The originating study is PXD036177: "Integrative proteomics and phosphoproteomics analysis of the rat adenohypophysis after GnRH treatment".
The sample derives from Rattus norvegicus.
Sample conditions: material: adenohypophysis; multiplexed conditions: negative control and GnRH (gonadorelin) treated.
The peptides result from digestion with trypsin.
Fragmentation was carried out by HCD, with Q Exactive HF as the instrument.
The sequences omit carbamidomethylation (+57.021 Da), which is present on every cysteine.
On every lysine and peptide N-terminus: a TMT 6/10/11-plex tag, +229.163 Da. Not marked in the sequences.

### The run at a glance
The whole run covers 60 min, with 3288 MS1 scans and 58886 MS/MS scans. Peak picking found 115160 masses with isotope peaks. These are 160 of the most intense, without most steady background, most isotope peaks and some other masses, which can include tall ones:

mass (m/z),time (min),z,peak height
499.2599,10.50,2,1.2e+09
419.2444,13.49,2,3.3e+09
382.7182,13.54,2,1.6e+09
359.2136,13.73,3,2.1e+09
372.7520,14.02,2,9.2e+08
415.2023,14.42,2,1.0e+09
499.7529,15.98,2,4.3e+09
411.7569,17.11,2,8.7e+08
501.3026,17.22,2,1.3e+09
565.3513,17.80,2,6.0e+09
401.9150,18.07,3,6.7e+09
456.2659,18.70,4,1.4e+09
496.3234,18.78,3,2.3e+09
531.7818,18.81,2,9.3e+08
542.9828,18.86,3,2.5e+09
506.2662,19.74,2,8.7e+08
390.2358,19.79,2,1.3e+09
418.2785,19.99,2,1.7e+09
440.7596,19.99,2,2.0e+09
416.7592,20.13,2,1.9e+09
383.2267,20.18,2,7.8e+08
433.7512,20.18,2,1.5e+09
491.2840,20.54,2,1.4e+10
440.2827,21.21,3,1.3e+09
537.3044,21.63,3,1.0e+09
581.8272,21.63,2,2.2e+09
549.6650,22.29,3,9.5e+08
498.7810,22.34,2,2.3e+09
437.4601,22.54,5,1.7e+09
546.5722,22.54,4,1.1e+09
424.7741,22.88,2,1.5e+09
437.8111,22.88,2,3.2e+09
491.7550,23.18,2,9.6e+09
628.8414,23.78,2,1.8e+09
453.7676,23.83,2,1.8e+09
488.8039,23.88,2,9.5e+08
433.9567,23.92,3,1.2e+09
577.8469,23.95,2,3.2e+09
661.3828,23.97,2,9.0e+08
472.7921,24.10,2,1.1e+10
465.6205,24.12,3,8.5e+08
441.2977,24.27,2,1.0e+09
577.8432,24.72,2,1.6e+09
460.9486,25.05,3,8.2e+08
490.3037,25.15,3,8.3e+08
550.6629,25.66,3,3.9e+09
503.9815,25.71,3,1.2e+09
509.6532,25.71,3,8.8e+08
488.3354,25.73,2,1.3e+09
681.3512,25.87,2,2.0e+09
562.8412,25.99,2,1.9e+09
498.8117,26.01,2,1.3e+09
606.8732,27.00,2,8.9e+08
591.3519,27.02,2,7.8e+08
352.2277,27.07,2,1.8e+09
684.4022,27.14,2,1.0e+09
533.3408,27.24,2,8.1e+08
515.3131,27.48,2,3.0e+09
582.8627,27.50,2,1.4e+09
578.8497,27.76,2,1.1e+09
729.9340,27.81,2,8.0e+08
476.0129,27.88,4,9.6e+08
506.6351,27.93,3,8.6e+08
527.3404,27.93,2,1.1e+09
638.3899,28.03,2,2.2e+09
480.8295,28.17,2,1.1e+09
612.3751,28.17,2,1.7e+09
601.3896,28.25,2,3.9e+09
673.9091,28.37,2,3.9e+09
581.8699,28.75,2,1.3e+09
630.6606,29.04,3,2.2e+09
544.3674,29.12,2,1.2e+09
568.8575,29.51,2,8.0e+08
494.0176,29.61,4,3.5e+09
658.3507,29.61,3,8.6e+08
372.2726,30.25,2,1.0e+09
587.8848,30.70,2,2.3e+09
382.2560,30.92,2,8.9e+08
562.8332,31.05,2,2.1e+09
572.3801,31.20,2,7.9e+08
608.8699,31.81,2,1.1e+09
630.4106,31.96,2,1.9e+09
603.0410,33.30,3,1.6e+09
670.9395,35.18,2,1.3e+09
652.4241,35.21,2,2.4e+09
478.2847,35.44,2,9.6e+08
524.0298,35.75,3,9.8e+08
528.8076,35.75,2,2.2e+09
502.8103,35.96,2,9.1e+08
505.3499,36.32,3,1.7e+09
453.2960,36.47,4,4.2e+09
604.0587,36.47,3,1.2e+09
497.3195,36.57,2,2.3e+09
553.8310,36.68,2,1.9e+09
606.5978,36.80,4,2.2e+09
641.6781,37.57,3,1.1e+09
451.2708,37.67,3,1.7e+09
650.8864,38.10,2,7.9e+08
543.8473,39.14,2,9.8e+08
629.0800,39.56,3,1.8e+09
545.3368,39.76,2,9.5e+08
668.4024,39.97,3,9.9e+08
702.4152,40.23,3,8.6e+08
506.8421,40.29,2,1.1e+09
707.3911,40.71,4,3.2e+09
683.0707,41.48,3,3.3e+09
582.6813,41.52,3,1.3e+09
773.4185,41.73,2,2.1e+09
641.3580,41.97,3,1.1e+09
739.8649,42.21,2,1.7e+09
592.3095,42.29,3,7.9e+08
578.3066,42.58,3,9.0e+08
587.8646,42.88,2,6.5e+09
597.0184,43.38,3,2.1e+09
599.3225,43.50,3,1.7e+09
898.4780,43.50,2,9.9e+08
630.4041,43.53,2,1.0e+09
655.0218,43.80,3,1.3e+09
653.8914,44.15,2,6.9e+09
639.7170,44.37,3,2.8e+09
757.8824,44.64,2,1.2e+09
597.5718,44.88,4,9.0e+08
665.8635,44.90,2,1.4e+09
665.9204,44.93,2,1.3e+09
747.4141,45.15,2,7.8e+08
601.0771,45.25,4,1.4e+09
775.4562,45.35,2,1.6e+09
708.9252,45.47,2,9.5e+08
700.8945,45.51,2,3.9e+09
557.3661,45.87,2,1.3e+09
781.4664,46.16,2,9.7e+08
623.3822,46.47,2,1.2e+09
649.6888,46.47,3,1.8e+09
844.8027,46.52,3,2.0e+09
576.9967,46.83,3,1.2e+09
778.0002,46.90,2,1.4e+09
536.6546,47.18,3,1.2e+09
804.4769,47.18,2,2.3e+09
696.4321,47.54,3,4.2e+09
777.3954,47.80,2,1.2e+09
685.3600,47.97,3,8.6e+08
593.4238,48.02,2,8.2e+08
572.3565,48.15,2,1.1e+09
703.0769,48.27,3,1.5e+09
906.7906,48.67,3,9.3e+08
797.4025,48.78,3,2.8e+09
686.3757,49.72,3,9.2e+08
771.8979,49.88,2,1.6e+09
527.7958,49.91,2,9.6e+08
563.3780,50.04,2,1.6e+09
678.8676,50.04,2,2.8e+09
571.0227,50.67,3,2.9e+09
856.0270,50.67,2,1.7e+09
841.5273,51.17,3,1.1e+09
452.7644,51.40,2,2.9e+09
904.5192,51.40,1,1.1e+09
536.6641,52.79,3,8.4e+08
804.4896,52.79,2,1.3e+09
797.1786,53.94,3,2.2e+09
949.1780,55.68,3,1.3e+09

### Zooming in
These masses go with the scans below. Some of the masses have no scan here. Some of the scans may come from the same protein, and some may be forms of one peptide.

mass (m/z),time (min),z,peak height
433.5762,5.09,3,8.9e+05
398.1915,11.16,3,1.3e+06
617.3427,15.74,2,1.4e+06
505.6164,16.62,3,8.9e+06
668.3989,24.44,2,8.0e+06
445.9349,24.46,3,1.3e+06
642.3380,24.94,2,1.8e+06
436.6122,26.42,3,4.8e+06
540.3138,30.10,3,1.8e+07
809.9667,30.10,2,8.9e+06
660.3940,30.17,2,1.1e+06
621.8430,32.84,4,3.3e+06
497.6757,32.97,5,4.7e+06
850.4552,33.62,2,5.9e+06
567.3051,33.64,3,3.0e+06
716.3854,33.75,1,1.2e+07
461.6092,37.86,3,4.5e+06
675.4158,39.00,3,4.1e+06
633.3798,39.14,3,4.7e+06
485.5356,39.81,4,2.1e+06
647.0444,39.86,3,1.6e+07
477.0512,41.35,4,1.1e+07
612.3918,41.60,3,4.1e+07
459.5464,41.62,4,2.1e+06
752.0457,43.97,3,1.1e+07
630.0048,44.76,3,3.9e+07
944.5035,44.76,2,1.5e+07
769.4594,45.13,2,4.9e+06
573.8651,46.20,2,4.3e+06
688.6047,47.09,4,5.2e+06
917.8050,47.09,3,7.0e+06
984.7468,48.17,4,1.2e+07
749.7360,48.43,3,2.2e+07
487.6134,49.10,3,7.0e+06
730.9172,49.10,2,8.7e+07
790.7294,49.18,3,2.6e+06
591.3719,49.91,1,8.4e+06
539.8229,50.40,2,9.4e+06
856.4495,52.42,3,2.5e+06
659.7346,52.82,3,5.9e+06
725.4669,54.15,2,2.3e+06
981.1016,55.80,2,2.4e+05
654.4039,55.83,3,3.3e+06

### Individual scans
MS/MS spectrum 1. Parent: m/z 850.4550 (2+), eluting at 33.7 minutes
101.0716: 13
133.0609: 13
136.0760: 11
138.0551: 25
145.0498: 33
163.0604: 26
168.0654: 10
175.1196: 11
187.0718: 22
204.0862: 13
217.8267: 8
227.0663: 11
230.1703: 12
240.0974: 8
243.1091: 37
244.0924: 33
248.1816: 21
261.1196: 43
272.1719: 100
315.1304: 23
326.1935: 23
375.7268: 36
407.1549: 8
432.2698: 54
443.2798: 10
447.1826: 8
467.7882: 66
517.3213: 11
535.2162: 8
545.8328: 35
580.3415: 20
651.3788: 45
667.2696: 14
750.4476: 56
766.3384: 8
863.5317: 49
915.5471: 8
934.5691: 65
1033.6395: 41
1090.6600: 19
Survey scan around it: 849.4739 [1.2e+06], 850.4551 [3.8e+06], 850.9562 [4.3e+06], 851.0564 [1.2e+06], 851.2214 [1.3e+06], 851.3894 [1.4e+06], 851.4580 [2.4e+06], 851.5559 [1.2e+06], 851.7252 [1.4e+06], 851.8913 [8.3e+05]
Peak annotations:
mz,ion
133.06,y1
261.12,y2
447.18,y4
667.27,y6
766.34,y7
443.28,b2
580.34,b3
651.38,b4
750.45,b5
863.53,b6
934.57,b7
467.79,b7(2+)
1033.64,b8
517.32,b8(2+)
1090.66,b9
545.83,b9(2+)
243.11,y2-H2O
244.09,y2-NH3
187.07,GE internal
315.13,GEQ internal
407.15,GYGE internal
101.07,immonium Q
136.08,immonium Y
230.17,whole tag
Call: VNHAVLAVGYGEQN [almost certain, 99%]
Protein: Pro-cathepsin H (Ctsh, P00786)

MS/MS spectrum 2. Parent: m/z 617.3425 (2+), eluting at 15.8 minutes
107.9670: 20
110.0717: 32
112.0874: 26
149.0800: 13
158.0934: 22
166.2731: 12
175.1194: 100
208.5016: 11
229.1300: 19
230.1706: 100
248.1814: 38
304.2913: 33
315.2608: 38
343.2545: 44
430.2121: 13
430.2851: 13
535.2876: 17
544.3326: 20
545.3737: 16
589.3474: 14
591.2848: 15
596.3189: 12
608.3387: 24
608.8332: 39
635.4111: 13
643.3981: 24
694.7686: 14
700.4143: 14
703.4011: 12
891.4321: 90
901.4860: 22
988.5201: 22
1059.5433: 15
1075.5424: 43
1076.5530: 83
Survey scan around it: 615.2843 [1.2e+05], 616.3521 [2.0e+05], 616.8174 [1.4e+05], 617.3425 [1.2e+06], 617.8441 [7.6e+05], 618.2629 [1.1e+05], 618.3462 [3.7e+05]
Peak annotations:
mz,ion
175.12,y1
591.28,y6
891.43,y9
343.25,b1
430.29,b2
544.33,b3
643.40,b4
700.41,b5
901.49,b7
988.52,b8
1059.54,b9
158.09,y1-NH3
229.13,y2-NH3
430.21,y4-NH3
315.26,a1
608.34,parent-H2O(2+)
608.83,parent-NH3(2+)
112.09,immonium R-NH3
230.17,whole tag
Call: ISNVGSNSAR [almost certain, 99%]
Protein: Collagen alpha-1(XIV) chain (Col14a1, A6HRH1)

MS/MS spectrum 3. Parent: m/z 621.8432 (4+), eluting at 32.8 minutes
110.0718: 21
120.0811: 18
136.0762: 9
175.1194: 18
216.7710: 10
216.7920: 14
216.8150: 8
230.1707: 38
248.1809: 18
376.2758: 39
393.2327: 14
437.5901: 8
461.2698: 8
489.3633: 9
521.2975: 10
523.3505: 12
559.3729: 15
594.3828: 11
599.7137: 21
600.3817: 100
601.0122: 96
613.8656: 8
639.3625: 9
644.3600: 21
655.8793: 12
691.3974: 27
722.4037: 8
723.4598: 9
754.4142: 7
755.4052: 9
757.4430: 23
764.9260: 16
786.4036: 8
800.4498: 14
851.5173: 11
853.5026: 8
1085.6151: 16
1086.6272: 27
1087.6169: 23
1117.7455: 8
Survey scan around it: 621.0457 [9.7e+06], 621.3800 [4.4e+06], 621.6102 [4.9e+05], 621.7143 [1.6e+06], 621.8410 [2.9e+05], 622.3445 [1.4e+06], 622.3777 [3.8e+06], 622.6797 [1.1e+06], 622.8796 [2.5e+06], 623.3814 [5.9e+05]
Peak annotations:
mz,ion
175.12,y1
639.36,y5
786.40,y6
655.88,b7(2+)
437.59,b7(3+)
691.40,b8(2+)
461.27,b8(3+)
764.93,b9(2+)
800.45,b10(2+)
110.07,immonium H
120.08,immonium F
230.17,whole tag
Call: KIHSQEEAFAVM[+15.9949]DVLHR [highly likely, 90%]
Protein: Pyridoxal kinase (Pdxk, O35331)

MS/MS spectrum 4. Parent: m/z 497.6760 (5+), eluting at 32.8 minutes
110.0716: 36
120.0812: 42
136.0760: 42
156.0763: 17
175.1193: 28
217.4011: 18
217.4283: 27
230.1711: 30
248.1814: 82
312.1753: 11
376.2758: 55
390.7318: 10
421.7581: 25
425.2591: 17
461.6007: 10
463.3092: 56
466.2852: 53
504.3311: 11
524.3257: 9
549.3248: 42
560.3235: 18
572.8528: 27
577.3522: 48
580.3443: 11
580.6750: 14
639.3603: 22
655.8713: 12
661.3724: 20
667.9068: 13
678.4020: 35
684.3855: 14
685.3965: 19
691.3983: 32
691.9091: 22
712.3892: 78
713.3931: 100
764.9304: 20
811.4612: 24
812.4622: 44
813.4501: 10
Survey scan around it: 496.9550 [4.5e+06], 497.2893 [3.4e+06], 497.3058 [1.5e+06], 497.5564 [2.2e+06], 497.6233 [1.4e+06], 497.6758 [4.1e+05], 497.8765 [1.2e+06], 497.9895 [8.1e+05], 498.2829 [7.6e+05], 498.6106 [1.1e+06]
The same neutral mass as scan 3, at another charge and at about the same time. Recurring here: that scan's b7(2+), b8(2+), b9(2+), y1 and y5.
Peak annotations:
mz,ion
175.12,y1
312.18,y2
425.26,y3
524.33,y4
639.36,y5
655.87,b7(2+)
691.40,b8(2+)
764.93,b9(2+)
110.07,immonium H
120.08,immonium F
230.17,whole tag
Call: KIHSQEEAFAVM[+15.9949]DVLHR [almost certain, 99%]
Protein: Pyridoxal kinase (Pdxk, O35331)

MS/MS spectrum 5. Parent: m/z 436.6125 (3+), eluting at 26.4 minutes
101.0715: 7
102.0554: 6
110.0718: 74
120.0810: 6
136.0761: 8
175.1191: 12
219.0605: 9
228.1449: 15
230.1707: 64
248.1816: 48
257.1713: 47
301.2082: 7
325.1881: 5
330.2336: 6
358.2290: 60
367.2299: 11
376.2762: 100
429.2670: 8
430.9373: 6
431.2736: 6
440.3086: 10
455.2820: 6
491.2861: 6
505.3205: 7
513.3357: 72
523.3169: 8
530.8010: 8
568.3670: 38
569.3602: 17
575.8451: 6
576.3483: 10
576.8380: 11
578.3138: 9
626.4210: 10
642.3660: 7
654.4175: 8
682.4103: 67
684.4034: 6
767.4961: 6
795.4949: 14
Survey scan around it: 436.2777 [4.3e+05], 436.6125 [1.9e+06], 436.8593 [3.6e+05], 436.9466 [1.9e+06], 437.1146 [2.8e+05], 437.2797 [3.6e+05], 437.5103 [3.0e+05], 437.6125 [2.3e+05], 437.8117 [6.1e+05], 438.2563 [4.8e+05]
Peak annotations:
mz,ion
376.28,y1
513.34,y2
257.17,y2(2+)
626.42,y3
358.23,b2
455.28,b3
568.37,b4
682.41,b5
795.49,b6
330.23,a2
767.50,a6
430.94,parent-NH3(3+)
654.42,parent(2+)
325.19,PLN internal
110.07,immonium H
230.17,whole tag
431.27,parent-NH3(3+) isotope
Call: GAPLNIHK [almost certain, 99%]
Protein: TBC1 domain family member 5 (Tbc1d5, A0A0G2K712)

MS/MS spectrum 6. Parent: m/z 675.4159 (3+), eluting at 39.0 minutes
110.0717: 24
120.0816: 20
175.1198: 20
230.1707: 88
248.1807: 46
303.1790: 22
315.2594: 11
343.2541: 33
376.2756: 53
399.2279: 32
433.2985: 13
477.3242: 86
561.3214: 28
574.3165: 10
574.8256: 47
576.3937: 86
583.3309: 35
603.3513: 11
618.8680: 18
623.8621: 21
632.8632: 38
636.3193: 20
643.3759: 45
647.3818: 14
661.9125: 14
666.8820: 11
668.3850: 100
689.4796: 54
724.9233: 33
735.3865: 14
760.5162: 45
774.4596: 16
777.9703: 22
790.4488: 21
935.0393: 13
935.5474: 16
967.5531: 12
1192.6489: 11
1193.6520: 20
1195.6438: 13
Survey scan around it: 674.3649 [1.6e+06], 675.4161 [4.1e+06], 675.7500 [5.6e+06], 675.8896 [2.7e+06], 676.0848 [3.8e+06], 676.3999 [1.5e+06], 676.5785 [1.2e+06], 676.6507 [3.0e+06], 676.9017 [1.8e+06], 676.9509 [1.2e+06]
Peak annotations:
mz,ion
376.28,y1
477.32,y2
576.39,y3
689.48,y4
760.52,y5
399.23,b5(2+)
967.55,b7
583.33,b9(2+)
632.86,b10(2+)
668.39,b11(2+)
724.92,b12(2+)
774.46,b13(2+)
623.86,b10-H2O(2+)
230.17,whole tag
Call: ARPQDLGPTVAIVTK [almost certain, 99%]
Protein: TBC1 domain family member 5 (Tbc1d5, A0A0G2K712)

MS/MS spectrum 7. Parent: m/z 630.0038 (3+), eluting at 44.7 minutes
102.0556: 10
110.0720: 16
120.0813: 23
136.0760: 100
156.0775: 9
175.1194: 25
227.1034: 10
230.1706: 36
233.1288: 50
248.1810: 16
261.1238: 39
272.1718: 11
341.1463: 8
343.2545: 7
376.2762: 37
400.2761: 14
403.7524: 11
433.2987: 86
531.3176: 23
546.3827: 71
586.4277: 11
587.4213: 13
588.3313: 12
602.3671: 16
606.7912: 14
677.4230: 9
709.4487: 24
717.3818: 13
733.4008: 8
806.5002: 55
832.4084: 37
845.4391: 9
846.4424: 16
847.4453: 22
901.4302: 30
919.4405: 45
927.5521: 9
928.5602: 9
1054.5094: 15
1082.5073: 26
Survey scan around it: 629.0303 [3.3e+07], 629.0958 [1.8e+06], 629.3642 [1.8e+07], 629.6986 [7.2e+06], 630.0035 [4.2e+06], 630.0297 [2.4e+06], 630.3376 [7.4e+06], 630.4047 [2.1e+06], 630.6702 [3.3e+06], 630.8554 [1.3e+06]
Peak annotations:
mz,ion
376.28,y1
433.30,y2
546.38,y3
709.45,y4
806.50,y5
403.75,y5(2+)
400.28,b2
531.32,b3
717.38,b5
832.41,b6
919.44,b7
1082.51,b8
901.43,b7-H2O
1054.51,a8
233.13,YP-CO internal
261.12,YP internal
102.06,immonium E
136.08,immonium Y
230.17,whole tag
Call: GIMGEDSYPYIGK [almost certain, 99%]
Protein: Pro-cathepsin H (Ctsh, P00786)

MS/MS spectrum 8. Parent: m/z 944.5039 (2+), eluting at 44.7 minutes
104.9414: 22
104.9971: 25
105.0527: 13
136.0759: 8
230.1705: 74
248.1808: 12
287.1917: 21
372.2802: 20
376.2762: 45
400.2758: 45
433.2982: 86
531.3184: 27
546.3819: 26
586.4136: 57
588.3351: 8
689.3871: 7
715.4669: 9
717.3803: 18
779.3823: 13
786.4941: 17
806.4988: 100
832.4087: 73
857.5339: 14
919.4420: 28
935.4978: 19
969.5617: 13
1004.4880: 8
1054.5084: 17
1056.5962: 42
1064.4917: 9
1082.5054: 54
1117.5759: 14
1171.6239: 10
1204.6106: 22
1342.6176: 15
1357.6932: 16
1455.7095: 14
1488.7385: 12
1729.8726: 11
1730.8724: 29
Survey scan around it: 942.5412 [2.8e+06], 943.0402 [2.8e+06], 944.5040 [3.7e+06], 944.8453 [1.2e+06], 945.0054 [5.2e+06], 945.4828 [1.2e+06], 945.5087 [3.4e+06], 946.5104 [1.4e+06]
The same neutral mass as scan 7, at another charge and at about the same time. Shared peaks include that scan's b5, b6, b7, b8, y1, y2, y3 and y5.
Peak annotations:
mz,ion
376.28,y1
433.30,y2
546.38,y3
806.50,y5
969.56,y6
1056.60,y7
1171.62,y8
1357.69,y10
1488.74,y11
287.19,b1
400.28,b2
531.32,b3
588.34,b4
717.38,b5
832.41,b6
919.44,b7
1082.51,b8
1342.62,b10
1455.71,b11
1064.49,b8-H2O
372.28,a2
689.39,a5
1054.51,a8
935.50,parent-H2O(2+)
136.08,immonium Y
230.17,whole tag
Call: GIMGEDSYPYIGK [almost certain, 99%]
Protein: Pro-cathepsin H (Ctsh, P00786)

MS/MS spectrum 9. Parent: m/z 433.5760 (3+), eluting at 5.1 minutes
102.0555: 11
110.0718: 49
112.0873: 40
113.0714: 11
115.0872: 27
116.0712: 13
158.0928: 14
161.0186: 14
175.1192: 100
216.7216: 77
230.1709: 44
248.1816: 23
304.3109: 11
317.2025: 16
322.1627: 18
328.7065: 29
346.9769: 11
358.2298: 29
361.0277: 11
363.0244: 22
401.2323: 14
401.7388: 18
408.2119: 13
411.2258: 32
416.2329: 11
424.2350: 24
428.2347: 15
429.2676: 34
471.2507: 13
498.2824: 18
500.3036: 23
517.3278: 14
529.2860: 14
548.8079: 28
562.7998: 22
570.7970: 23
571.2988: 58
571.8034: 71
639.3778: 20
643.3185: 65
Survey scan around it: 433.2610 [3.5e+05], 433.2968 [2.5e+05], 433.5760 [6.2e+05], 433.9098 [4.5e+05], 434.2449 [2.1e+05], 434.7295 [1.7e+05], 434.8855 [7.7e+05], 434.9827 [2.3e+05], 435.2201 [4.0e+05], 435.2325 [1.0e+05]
Peak annotations:
mz,ion
175.12,y1
643.32,y5
322.16,y5(2+)
471.25,y8(2+)
358.23,b1
429.27,b2
500.30,b3
328.71,b4(2+)
498.28,b7(2+)
562.80,b8(2+)
158.09,y1-NH3
639.38,b4-NH3
102.06,immonium E
112.09,immonium R-NH3
230.17,whole tag
Call: QAARPQNER [almost certain, 99%]
Protein: Phosphofurin acidic cluster sorting protein 2 (Pacs2, D3ZJG4)

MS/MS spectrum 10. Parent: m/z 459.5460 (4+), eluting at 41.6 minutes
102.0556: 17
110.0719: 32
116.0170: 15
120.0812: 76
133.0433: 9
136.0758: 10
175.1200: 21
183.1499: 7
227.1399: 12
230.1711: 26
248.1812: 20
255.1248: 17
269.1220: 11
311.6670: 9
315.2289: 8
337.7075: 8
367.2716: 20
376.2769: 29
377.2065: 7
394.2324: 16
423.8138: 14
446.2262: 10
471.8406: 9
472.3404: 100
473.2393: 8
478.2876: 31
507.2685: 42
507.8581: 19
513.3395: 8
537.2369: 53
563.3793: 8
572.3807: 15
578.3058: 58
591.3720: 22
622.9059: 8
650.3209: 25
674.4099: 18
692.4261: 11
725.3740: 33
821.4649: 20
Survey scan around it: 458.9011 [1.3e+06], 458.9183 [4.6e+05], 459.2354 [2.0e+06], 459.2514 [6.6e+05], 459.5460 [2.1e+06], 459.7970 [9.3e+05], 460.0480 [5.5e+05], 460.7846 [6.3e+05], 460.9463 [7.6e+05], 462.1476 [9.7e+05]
Peak annotations:
mz,ion
376.28,y1
367.27,y2(2+)
423.81,y3(2+)
472.34,y4(2+)
315.23,y4(3+)
507.86,y5(2+)
572.38,y6(2+)
622.91,y7(2+)
478.29,b2
591.37,b3
692.43,b4
821.46,b5
674.41,b4-H2O
563.38,a3
102.06,immonium E
120.08,immonium F
230.17,whole tag
Call: FTITEAPIKK [almost certain, 99%]
Protein: Complement component C9 (C9, Q62930)
Probable second peptide in the scan: M[+15.9949]CLFAGFQR (3+, m/z 458.90): y1 175.12, y4 507.27, b2 537.24, y5 578.31, b3 650.32, y6 725.37

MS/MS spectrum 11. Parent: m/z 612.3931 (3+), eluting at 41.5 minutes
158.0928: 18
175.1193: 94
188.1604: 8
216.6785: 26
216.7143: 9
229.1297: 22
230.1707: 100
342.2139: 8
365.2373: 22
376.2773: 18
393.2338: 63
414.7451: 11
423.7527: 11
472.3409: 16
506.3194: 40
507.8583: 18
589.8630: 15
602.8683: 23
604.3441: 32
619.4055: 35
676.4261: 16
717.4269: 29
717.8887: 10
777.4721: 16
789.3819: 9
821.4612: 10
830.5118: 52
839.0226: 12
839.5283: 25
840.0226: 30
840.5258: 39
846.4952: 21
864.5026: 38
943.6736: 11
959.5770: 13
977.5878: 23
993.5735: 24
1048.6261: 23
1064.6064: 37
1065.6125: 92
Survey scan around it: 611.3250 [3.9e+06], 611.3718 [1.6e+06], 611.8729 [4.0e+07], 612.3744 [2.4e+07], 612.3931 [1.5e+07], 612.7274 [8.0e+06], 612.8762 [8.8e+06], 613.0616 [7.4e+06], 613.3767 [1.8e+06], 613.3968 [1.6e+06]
Same neutral mass as scan 10, at another charge and at about the same time. The peaks in common include scan 10's b5, y1, y4(2+) and y5(2+).
Peak annotations:
mz,ion
376.28,y1
943.67,y4
472.34,y4(2+)
507.86,y5(2+)
821.46,b5
230.17,whole tag
Call: FTITEAPIKK [highly likely, 90%]
Protein: Complement component C9 (C9, Q62930)

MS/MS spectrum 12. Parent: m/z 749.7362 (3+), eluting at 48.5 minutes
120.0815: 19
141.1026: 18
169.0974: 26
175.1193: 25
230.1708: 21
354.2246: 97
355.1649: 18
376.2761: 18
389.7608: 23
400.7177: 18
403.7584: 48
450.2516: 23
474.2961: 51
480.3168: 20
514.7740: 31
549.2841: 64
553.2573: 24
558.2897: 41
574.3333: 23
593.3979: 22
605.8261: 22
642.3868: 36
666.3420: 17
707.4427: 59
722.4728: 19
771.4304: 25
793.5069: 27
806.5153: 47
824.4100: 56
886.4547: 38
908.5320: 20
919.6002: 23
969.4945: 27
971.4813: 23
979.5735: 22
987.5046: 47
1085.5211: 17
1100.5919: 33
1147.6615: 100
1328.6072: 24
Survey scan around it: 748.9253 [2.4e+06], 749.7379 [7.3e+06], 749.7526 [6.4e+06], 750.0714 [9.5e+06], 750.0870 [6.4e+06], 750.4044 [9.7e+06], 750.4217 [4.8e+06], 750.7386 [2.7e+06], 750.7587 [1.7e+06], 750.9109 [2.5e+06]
Peak annotations:
mz,ion
175.12,y1
553.26,y4
666.34,y5
824.41,y7
971.48,y8
1085.52,y9
1328.61,y11
480.32,b2
593.40,b3
707.44,b4
354.22,b4(2+)
806.52,b5
403.76,b5(2+)
919.60,b6
120.08,immonium F
230.17,whole tag
Call: HLLNVINENFGTLAFCR [almost certain, 99%]
Protein: Methionine aminopeptidase 2 (Metap2, P38062)

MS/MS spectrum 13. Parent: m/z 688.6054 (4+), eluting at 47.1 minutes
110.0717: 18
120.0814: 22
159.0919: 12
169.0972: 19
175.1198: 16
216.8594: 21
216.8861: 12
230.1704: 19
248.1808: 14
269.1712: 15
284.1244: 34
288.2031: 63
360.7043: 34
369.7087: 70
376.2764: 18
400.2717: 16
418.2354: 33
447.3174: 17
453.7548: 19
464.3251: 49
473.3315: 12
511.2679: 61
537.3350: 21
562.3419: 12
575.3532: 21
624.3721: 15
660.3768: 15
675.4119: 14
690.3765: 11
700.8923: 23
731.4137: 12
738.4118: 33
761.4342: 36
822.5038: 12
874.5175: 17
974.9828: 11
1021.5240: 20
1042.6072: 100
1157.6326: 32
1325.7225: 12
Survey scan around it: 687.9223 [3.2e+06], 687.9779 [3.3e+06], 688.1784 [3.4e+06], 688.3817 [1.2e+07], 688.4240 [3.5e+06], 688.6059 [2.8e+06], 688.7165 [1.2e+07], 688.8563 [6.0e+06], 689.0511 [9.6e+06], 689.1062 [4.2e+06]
Peak annotations:
mz,ion
376.28,y1
447.32,y2
562.34,y3
700.89,y11(2+)
660.38,b3
731.41,b4
110.07,immonium H
120.08,immonium F
159.09,immonium W
230.17,whole tag
Call: LWMATM[+15.9949]QEDPVASSHFIDAK [highly likely, 90%]
Protein: Glutathione S-transferase omega-1 (Gsto1, Q9Z339)
Probable second peptide in the scan: AVHSNPADPALWSLLSR (3+, m/z 688.38): y1 175.12, b3 537.34, y5 575.35, b4 624.37, b5 738.41, y6 761.43, y7 874.52, b8 1021.52, y9 1042.61, y10 1157.63, y12 1325.72

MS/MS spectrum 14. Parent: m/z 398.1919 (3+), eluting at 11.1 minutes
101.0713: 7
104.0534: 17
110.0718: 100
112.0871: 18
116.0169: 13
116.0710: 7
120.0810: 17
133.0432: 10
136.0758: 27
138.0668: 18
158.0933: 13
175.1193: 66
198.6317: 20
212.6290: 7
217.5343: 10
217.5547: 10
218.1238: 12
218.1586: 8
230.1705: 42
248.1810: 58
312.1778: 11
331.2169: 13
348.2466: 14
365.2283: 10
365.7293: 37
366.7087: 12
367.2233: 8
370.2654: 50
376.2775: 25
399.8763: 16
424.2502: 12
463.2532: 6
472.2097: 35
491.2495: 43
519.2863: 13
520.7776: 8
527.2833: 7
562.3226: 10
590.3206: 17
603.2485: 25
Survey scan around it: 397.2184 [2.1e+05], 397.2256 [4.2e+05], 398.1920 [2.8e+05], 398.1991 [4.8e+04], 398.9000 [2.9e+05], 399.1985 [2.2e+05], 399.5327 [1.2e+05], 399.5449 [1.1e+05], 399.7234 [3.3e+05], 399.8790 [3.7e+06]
Peak annotations:
mz,ion
175.12,y1
312.18,y2
472.21,y3
603.25,y4
331.22,b1
491.25,b2
590.32,b3
158.09,y1-NH3
463.25,a2
562.32,a3
104.05,immonium M
110.07,immonium H
112.09,immonium R-NH3
133.04,immonium C(cam)
230.17,whole tag
Call: TCVMCHR [almost certain, 99%]
Protein: Lipoma-preferred partner homolog (Lpp, Q5XI07)

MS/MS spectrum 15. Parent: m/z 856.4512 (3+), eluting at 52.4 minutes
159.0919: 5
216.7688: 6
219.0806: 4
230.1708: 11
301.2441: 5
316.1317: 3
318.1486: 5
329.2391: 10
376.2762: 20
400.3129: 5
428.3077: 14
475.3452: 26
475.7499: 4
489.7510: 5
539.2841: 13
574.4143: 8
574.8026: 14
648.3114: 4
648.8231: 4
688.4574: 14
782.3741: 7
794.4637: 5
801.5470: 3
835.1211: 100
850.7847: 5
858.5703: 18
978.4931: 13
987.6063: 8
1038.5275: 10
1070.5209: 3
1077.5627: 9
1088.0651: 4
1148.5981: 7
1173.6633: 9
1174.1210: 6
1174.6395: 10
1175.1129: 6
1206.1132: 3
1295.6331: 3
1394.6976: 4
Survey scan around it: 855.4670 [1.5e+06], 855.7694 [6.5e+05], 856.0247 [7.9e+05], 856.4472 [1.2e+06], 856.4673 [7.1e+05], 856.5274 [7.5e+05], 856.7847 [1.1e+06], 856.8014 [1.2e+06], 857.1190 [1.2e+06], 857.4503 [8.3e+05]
Peak annotations: -
Call: none found

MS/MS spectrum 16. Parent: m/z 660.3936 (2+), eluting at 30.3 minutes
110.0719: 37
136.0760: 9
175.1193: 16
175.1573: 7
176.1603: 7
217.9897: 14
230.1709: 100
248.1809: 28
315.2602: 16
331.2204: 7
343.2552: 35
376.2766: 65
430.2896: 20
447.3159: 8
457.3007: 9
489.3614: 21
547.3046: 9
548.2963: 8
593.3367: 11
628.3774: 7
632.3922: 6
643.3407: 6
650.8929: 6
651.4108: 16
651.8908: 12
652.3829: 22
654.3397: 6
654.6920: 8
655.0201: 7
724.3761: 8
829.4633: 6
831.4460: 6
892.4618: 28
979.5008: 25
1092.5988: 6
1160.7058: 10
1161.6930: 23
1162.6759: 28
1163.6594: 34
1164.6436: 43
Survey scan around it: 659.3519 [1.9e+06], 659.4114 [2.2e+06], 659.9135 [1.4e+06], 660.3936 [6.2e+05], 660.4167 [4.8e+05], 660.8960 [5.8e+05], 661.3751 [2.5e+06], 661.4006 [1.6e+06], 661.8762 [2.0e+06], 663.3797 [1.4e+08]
Peak annotations:
mz,ion
376.28,y1
489.36,y2
651.89,parent-NH3(2+)
230.17,whole tag
Call: QENMVLK [about even, 55%]
Protein: Sterol regulatory element-binding protein 2 (Srebf2, Q3T1I5), if the peptide is right

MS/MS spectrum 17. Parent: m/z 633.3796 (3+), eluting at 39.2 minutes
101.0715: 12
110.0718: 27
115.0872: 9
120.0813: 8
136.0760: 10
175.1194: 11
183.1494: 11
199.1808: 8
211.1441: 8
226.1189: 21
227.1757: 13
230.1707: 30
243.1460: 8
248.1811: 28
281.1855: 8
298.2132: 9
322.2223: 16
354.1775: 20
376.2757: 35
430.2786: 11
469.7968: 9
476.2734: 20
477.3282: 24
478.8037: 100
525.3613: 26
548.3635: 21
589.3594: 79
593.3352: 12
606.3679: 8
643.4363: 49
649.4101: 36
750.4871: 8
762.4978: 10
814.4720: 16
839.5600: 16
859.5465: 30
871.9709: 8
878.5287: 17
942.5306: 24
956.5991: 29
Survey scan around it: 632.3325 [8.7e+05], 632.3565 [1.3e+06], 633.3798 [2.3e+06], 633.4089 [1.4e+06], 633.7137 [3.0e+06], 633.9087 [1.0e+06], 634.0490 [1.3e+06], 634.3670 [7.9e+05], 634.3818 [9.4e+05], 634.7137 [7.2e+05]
Peak annotations:
mz,ion
376.28,y1
477.33,y2
548.36,y3
649.41,y4
762.50,y5
859.55,y6
430.28,y6(2+)
956.60,y7
478.80,y7(2+)
476.27,b2
589.36,b3
814.47,b5
942.53,b6
469.80,y7-H2O(2+)
525.36,b3-CH4SO
878.53,b6-CH4SO
183.15,IP-CO internal
211.14,IP internal
226.12,PQ internal
354.18,PQQ internal
101.07,immonium Q
230.17,whole tag
Call: M[+15.9949]VIPQQPPLTATK [almost certain, 99%]
Protein: Lipoma-preferred partner homolog (Lpp, Q5XI07)

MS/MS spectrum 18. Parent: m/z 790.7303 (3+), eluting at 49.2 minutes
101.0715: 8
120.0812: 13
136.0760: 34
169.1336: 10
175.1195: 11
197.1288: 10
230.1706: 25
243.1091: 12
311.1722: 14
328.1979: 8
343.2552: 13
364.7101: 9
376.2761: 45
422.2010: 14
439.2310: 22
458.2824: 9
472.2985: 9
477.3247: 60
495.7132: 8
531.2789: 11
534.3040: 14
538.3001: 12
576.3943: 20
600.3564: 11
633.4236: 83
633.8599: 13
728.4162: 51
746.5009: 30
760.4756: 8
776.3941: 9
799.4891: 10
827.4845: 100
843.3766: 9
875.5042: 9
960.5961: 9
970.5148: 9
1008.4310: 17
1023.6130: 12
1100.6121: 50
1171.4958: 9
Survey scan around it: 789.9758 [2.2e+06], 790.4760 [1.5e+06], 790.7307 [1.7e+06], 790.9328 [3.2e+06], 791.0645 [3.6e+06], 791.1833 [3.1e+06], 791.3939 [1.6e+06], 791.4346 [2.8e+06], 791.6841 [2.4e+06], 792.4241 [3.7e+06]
Peak annotations:
mz,ion
175.12,y1
534.30,y4
760.48,y6
875.50,y7
1100.61,y9
531.28,b2
1008.43,b7
1171.50,b8
101.07,immonium Q
136.08,immonium Y
230.17,whole tag
Call: WN[+0.9840]GEGSM[+15.9949]YVPQDLLPVYR [highly likely, 90%]
Protein: Pyridoxal kinase (Pdxk, O35331)

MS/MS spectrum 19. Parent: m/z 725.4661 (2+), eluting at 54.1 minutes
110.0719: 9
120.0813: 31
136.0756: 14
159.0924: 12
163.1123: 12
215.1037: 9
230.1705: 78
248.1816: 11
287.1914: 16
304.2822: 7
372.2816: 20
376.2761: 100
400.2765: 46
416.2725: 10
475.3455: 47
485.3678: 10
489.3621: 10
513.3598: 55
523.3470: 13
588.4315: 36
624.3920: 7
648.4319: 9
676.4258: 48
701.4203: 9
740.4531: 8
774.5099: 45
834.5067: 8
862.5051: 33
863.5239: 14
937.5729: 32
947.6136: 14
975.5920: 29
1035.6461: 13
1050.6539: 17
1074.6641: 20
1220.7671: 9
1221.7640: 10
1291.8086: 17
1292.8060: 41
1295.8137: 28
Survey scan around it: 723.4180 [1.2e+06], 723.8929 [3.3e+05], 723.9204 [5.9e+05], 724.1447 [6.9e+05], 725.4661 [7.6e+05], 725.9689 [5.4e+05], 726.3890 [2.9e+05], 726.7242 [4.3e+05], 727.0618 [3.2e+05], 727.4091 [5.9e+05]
Peak annotations:
mz,ion
376.28,y1
475.35,y2
588.43,y3
774.51,y4
937.57,y5
1050.65,y6
287.19,b1
400.28,b2
513.36,b3
676.43,b4
862.51,b5
975.59,b6
1074.66,b7
372.28,a2
485.37,a3
648.43,a4
834.51,a5
136.08,immonium Y
159.09,immonium W
230.17,whole tag
Call: GLLYWIVK [almost certain, 99%]
Protein: Pro-cathepsin H (Ctsh, P00786)

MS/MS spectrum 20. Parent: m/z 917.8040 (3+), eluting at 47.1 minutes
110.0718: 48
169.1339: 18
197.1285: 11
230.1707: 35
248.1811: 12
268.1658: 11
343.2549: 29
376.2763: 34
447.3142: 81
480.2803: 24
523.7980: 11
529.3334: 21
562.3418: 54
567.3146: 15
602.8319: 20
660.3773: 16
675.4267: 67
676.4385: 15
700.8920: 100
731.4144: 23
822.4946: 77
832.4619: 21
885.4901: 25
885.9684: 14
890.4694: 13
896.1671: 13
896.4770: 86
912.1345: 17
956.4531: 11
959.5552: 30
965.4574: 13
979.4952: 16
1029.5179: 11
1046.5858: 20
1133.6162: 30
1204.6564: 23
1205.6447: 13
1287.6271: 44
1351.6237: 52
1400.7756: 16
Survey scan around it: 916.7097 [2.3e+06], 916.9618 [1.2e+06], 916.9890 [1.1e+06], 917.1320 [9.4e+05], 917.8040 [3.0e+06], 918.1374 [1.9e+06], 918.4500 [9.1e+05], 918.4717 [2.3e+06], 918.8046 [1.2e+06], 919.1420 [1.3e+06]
Same neutral mass as scan 13, in a different charge state and at about the same time. Shared peaks include that scan's b3, b4, y1, y2, y3 and y11(2+).
Peak annotations:
mz,ion
376.28,y1
447.31,y2
562.34,y3
675.43,y4
822.49,y5
959.56,y6
480.28,y6(2+)
1046.59,y7
523.80,y7(2+)
1133.62,y8
567.31,y8(2+)
1204.66,y9
602.83,y9(2+)
1400.78,y11
700.89,y11(2+)
343.25,b1
529.33,b2
660.38,b3
731.41,b4
832.46,b5
979.50,b6
1351.62,b9
965.46,b15(2+)
1287.63,b9-CH4SO
956.45,b15-H2O(2+)
896.48,parent-CH4SO(3+)
912.13,parent-NH3(3+)
169.13,PV-CO internal
197.13,PV internal
268.17,PVA internal
110.07,immonium H
230.17,whole tag
Call: LWMATM[+15.9949]QEDPVASSHFIDAK [almost certain, 99%]
Protein: Glutathione S-transferase omega-1 (Gsto1, Q9Z339)

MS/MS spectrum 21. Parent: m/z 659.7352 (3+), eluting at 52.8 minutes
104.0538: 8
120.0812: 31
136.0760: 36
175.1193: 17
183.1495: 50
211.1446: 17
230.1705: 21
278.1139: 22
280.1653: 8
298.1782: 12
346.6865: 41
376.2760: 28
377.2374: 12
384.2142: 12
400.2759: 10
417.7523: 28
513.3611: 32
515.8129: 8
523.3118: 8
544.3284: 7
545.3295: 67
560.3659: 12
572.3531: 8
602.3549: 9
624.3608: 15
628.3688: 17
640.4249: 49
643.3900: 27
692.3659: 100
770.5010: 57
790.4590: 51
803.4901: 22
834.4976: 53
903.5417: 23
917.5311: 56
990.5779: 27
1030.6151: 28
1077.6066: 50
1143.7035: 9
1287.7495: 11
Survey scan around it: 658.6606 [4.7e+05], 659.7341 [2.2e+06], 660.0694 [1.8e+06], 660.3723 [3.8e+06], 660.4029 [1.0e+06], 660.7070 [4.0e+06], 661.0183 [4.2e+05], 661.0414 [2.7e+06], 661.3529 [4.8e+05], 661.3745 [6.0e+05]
Peak annotations:
mz,ion
376.28,y1
523.31,y2
624.36,y3
834.50,y5
417.75,y5(2+)
640.42,b4
803.49,b5
917.53,b6
1030.62,b7
1143.70,b8
560.37,y3-CH4SO
770.50,y5-CH4SO
280.17,SPI-H2O internal
298.18,SPI internal
104.05,immonium M
136.08,immonium Y
230.17,whole tag
Call: LSPIYNLIPLTM[+15.9949]K [almost certain, 99%]
Protein: Complement component C9 (C9, Q62930)

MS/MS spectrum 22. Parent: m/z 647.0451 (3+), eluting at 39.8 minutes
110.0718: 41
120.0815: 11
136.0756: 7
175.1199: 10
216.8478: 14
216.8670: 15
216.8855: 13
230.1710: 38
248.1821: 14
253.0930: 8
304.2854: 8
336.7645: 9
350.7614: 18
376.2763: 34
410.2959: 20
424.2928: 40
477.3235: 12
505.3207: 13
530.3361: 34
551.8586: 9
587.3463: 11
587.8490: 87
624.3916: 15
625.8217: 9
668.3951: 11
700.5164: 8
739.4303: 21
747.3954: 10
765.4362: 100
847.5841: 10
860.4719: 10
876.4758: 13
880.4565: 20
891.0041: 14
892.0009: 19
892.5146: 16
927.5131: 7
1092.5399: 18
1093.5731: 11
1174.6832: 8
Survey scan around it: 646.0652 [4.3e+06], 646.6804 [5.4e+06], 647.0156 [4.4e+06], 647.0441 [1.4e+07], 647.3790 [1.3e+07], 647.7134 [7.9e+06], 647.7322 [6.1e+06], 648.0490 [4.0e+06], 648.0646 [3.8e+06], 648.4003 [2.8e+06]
Peak annotations:
mz,ion
376.28,y1
505.32,y2
765.44,y4
880.46,y5
1092.54,y7
700.52,b2
350.76,b2(2+)
847.58,b3
424.29,b3(2+)
530.34,b5(2+)
1174.68,b6
587.85,b6(2+)
120.08,immonium F
136.08,immonium Y
230.17,whole tag
Call: KLFPDDPYEK [almost certain, 99%]
Protein: Glutathione S-transferase omega-1 (Gsto1, Q9Z339)

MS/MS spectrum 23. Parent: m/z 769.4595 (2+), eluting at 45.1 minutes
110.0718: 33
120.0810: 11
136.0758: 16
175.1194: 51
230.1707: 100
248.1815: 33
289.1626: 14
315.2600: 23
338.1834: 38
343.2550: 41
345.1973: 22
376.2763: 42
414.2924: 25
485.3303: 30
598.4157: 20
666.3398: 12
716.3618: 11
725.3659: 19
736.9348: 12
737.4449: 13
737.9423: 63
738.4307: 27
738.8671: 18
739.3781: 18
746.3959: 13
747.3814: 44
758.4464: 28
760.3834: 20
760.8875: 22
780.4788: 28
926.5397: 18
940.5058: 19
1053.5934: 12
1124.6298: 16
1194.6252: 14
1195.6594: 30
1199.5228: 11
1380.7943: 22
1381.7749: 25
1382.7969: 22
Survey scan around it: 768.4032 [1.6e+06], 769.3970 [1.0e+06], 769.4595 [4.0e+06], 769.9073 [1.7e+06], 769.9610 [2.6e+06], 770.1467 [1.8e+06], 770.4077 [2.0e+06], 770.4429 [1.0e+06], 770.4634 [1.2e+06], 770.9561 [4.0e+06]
Peak annotations:
mz,ion
175.12,y1
780.48,y7
940.51,y8
1053.59,y9
1124.63,y10
1195.66,y11
343.26,b1
414.29,b2
485.33,b3
598.42,b4
758.45,b5
926.54,b7
315.26,a1
230.17,whole tag
Call: LAALCPAPVLQR [almost certain, 99%]
Protein: Cullin-associated NEDD8-dissociated protein 2 (Cand2, Q9R0L4)

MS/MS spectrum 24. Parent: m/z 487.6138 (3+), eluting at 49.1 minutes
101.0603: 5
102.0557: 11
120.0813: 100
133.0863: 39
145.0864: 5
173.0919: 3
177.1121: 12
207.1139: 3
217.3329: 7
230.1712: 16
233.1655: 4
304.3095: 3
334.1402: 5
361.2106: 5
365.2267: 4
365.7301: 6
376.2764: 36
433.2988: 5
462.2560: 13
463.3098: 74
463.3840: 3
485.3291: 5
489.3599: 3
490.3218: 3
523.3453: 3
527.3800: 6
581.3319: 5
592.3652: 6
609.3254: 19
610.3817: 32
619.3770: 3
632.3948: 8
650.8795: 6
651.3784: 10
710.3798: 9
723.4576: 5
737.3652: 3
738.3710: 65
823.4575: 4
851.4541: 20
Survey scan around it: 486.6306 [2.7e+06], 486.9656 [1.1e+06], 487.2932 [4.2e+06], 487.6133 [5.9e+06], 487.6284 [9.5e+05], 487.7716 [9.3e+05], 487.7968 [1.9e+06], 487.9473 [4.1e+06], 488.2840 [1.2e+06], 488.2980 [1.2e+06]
Peak annotations:
mz,ion
376.28,y1
463.31,y2
610.38,y3
723.46,y4
361.21,b1
462.26,b2
609.33,b3
738.37,b4
851.45,b5
592.37,y3-H2O
581.33,a3
710.38,a4
823.46,a5
102.06,immonium E
120.08,immonium F
230.17,whole tag
Call: MTFELFSK [almost certain, 99%]
Protein: Glutathione S-transferase omega-1 (Gsto1, Q9Z339)

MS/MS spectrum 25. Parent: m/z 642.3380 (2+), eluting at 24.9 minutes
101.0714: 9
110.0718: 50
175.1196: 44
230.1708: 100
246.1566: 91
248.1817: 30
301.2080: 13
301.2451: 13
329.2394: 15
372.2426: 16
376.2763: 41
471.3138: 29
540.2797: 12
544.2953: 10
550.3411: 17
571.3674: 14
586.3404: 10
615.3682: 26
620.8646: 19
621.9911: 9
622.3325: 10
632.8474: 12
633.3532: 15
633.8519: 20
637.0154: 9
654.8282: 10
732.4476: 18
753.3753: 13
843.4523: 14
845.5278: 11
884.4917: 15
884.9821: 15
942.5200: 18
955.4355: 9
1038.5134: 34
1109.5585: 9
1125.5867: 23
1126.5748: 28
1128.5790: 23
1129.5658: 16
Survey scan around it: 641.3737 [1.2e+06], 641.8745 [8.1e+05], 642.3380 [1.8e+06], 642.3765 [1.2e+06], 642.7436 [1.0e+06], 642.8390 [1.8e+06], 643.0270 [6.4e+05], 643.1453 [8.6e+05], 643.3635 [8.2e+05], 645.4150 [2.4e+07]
Peak annotations:
mz,ion
175.12,y1
246.16,y2
955.44,y8
329.24,b1
753.38,b4
1038.51,b7
1109.56,b8
301.25,a1
230.17,whole tag
Call: VTYCVADAR [almost certain, 98%]
Protein: Family with sequence similarity 43, member A (Fam43a, Q4KLG0)

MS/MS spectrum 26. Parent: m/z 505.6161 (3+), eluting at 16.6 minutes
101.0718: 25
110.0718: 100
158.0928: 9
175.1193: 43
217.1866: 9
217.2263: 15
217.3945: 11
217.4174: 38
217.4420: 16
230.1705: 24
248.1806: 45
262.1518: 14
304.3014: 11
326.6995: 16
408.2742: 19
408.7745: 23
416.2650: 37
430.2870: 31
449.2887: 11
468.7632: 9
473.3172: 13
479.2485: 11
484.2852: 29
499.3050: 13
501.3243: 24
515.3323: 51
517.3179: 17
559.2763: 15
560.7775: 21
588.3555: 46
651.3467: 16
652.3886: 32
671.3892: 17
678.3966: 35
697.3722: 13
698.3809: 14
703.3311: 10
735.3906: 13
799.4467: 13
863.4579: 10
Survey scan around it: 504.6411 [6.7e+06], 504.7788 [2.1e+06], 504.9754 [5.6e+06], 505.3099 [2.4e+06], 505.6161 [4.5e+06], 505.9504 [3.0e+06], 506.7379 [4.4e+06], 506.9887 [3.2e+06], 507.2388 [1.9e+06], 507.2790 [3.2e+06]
Peak annotations:
mz,ion
175.12,y1
416.27,y3
515.33,y4
652.39,y5
326.70,y5(2+)
430.29,b2
517.32,b3
588.36,b4
735.39,b5
863.46,b6
158.09,y1-NH3
499.31,b3-H2O
671.39,b5-CH4SO
484.29,parent-CH4SO(3+)
101.07,immonium Q
110.07,immonium H
230.17,whole tag
Call: TVSAM[+15.9949]QHVLQR [almost certain, 99%]
Protein: Pyridoxal kinase (Pdxk, O35331)

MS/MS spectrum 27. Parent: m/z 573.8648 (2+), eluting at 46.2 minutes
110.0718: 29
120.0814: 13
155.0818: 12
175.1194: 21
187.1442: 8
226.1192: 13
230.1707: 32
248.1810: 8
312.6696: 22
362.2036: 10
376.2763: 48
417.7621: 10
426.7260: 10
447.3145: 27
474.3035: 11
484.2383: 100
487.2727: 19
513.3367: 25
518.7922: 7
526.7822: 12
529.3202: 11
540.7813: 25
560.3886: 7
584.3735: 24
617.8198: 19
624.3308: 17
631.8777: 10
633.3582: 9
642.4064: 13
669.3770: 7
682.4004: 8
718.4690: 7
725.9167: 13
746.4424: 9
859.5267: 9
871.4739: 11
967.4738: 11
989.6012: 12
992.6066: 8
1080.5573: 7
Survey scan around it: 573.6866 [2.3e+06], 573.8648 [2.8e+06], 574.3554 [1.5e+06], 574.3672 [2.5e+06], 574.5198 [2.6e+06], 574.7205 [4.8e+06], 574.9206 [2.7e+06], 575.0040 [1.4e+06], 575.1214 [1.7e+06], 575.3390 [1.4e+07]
Peak annotations:
mz,ion
175.12,y1
633.36,b3
746.44,b4
859.53,b5
120.08,immonium F
230.17,whole tag
Call: FQQLLLR [highly likely, 90%]
Protein: spleen exonuclease (Pld4, A6KBW2)

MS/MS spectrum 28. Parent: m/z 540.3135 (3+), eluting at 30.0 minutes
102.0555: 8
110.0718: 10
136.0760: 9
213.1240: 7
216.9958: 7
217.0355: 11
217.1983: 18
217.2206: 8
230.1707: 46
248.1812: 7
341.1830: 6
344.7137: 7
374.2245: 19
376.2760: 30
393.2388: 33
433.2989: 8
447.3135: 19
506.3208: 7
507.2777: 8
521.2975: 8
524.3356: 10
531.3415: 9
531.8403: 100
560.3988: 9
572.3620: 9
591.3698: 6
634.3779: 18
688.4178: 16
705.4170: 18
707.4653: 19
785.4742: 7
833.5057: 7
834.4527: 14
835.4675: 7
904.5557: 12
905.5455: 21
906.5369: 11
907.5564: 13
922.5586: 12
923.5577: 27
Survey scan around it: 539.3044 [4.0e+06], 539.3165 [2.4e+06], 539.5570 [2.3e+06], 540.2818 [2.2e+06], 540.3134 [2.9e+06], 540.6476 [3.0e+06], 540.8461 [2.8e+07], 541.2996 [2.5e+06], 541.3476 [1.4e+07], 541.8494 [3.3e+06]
Peak annotations:
mz,ion
376.28,y1
591.37,y3
688.42,y4
344.71,y4(2+)
785.47,y5
393.24,b1
506.32,b2
634.38,b3
705.42,b4
834.45,b5
102.06,immonium E
136.08,immonium Y
230.17,whole tag
Call: YIQAEPPTNK [almost certain, 99%]
Protein: SWI/SNF related, matrix associated, actin dependent regulator of chromatin, subfamily c, member 2 (Smarcc2, D4A510)

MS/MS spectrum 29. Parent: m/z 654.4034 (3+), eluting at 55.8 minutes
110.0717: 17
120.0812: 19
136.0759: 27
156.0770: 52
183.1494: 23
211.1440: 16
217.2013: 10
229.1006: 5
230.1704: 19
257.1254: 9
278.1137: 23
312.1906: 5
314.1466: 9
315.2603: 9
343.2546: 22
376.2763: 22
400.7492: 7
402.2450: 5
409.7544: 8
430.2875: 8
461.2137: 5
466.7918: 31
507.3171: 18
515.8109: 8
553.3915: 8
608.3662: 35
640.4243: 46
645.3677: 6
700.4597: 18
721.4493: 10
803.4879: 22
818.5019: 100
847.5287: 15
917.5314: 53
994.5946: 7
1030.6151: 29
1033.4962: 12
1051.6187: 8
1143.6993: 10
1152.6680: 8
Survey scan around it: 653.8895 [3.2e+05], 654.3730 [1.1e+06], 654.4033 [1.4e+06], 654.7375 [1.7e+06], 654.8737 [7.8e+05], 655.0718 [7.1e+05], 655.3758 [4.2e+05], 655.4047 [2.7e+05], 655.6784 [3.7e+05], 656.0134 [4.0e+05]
Compared with scan 21, this peptide measures about 16.00 Da lighter. The peaks in common include that scan's b4, b5, b6, b7, b8 and y1. Moved by the same mass, divided by the ion's charge: scan 21's y2 to 507.32, y3 to 608.37, y5 to 818.50, y5(2+) to 409.75.
Peak annotations:
mz,ion
376.28,y1
507.32,y2
608.37,y3
721.45,y4
818.50,y5
409.75,y5(2+)
343.25,b1
430.29,b2
640.42,b4
803.49,b5
917.53,b6
1030.62,b7
1143.70,b8
400.75,y5-H2O(2+)
315.26,a1
183.15,PI-CO internal
211.14,PI internal
278.11,YN internal
312.19,PLT internal
136.08,immonium Y
230.17,whole tag
Call: LSPIYNLIPLTMK [almost certain, 99%]
Protein: Complement component C9 (C9, Q62930)

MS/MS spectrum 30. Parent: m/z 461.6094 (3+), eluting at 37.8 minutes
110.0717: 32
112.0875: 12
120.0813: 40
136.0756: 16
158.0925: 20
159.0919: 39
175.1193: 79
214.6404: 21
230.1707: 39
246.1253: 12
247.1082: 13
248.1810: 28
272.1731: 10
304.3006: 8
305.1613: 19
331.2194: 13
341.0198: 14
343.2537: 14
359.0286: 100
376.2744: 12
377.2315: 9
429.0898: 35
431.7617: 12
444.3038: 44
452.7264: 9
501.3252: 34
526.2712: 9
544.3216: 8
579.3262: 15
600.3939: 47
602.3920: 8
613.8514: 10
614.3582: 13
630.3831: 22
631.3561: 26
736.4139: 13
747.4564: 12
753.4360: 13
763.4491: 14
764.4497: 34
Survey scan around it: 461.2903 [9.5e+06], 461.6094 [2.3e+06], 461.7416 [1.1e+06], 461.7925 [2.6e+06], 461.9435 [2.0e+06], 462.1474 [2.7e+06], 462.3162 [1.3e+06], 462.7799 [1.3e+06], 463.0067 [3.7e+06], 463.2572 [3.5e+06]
Peak annotations:
mz,ion
175.12,y1
272.17,y2
214.64,y3(2+)
753.44,y6
331.22,b1
444.30,b2
630.38,b3
158.09,y1-NH3
526.27,y4-NH3
736.41,y6-NH3
602.39,a3
579.33,PLDRP internal
112.09,immonium R-NH3
159.09,immonium W
230.17,whole tag
Call: TLWPLDRPR [almost certain, 99%]
Protein: Cullin-associated NEDD8-dissociated protein 2 (Cand2, Q9R0L4)

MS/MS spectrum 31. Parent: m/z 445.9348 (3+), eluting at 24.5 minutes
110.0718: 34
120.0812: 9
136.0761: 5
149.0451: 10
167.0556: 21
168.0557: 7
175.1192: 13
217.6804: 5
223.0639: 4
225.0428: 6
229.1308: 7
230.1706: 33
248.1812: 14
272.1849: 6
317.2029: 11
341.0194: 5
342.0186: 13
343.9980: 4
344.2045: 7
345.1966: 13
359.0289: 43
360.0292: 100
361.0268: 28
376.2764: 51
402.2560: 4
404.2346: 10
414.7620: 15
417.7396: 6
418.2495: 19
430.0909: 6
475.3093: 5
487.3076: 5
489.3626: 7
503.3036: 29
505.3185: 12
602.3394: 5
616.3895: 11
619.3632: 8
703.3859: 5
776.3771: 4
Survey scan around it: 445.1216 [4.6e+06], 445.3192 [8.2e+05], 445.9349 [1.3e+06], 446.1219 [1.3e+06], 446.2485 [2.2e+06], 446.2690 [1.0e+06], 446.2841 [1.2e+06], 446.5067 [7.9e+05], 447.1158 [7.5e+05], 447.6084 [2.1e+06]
Peak annotations:
mz,ion
376.28,y1
505.32,y2
619.36,y3
317.20,b1
404.23,b2
503.30,b3
616.39,b4
487.31,y2-H2O
602.34,y3-NH3
703.39,y4-NH3
475.31,a3
230.17,whole tag
Call: SSVLTNEK [almost certain, 99%]
Protein: RCG57450 (rCG_57450, A6JH59)

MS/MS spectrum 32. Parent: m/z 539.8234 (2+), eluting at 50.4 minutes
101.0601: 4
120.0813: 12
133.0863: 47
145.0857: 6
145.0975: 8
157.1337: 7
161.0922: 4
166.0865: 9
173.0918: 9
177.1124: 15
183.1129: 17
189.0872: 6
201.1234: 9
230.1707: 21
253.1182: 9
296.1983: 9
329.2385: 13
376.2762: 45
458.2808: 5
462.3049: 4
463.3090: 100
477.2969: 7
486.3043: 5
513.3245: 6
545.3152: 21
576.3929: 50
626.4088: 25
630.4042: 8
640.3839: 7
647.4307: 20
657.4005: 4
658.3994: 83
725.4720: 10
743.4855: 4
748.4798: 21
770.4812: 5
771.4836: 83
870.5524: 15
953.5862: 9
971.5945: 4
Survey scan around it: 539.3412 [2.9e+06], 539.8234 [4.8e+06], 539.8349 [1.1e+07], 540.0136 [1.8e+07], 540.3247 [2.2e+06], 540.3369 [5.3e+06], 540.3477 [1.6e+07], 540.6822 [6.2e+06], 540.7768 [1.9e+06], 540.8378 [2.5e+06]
Peak annotations:
mz,ion
166.09,y1
253.12,y2
329.24,b1
513.32,b3
626.41,b4
725.47,b5
120.08,immonium F
230.17,whole tag
Call: VPSLVTSF [highly likely, 90%]
Protein: Glutathione S-transferase omega-1 (Gsto1, Q9Z339)

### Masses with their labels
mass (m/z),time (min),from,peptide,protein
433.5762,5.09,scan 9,QAARPQNER,Pacs2
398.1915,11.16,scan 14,TCVMCHR,Lpp
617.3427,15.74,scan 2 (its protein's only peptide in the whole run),ISNVGSNSAR,Col14a1 (rests on one peptide)
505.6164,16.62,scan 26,TVSAM[+15.9949]QHVLQR,Pdxk
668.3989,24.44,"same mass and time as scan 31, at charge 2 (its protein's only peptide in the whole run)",SSVLTNEK,RCG57450 (A6JH59) (rests on one peptide)
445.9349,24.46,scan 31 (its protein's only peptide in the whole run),SSVLTNEK,RCG57450 (A6JH59) (rests on one peptide)
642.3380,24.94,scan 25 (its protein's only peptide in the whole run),VTYCVADAR,Fam43a (rests on one peptide)
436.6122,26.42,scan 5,GAPLNIHK,Tbc1d5
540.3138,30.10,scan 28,YIQAEPPTNK,Smarcc2
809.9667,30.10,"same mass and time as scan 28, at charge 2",YIQAEPPTNK,Smarcc2
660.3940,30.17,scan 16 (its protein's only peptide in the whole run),QENMVLK (uncertain),"Srebf2, if the peptide is right (rests on one peptide)"
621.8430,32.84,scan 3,KIHSQEEAFAVM[+15.9949]DVLHR,Pdxk
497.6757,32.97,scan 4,KIHSQEEAFAVM[+15.9949]DVLHR,Pdxk
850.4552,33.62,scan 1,VNHAVLAVGYGEQN,Ctsh
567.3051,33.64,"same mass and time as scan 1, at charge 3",VNHAVLAVGYGEQN,Ctsh
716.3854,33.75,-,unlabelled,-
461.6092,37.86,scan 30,TLWPLDRPR,Cand2
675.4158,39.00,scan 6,ARPQDLGPTVAIVTK,Tbc1d5
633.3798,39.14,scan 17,M[+15.9949]VIPQQPPLTATK,Lpp
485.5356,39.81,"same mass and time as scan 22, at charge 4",KLFPDDPYEK,Gsto1
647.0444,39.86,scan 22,KLFPDDPYEK,Gsto1
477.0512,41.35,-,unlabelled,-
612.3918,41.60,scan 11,FTITEAPIKK,C9
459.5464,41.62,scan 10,FTITEAPIKK,C9
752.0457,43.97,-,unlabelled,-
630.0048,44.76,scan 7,GIMGEDSYPYIGK,Ctsh
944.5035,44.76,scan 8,GIMGEDSYPYIGK,Ctsh
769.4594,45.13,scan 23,LAALCPAPVLQR,Cand2
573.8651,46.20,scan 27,FQQLLLR,Pld4
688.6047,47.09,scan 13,LWMATM[+15.9949]QEDPVASSHFIDAK,Gsto1
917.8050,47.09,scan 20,LWMATM[+15.9949]QEDPVASSHFIDAK,Gsto1
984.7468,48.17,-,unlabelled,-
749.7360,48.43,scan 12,HLLNVINENFGTLAFCR,Metap2
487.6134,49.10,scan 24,MTFELFSK,Gsto1
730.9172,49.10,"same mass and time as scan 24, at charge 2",MTFELFSK,Gsto1
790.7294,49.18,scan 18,WN[+0.9840]GEGSM[+15.9949]YVPQDLLPVYR,Pdxk
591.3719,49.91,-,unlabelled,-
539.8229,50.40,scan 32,VPSLVTSF,Gsto1
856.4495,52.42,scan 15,unlabelled,-
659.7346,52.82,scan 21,LSPIYNLIPLTM[+15.9949]K,C9
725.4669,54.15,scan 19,GLLYWIVK,Ctsh
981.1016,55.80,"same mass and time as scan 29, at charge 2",LSPIYNLIPLTMK,C9
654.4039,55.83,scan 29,LSPIYNLIPLTMK,C9

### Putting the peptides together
- Scans 1, 7, 8 and 19: 3 peptides of Pro-cathepsin H (Ctsh, P00786). These scans cover residues 196-208 and 277-298 of its 333 residues.
- Scans 3, 4, 18 and 26: 3 peptides of Pyridoxal kinase (Pdxk, O35331). These scans cover residues 120-137, 161-177 and 259-269 of its 312 residues.
- Scans 5 and 6: 2 peptides of TBC1 domain family member 5 (Tbc1d5, A0A0G2K712). These scans cover residues 286-300 and 449-456 of its 827 residues.
- Scans 10, 11, 21 and 29: 2 peptides of Complement component C9 (C9, Q62930). These scans cover residues 241-250 and 482-494 of its 554 residues.
- Scans 13, 20, 22, 24 and 32: 4 peptides of Glutathione S-transferase omega-1 (Gsto1, Q9Z339). These scans cover residues 101-110, 115-130 and 201-220 of its 241 residues.
- Scans 14 and 17: 2 peptides of Lipoma-preferred partner homolog (Lpp, Q5XI07). These scans cover residues 165-177 and 521-527 of its 632 residues.
- Scans 23 and 30: 2 peptides of Cullin-associated NEDD8-dissociated protein 2 (Cand2, Q9R0L4). These scans cover residues 588-596 and 1172-1183 of its 1273 residues.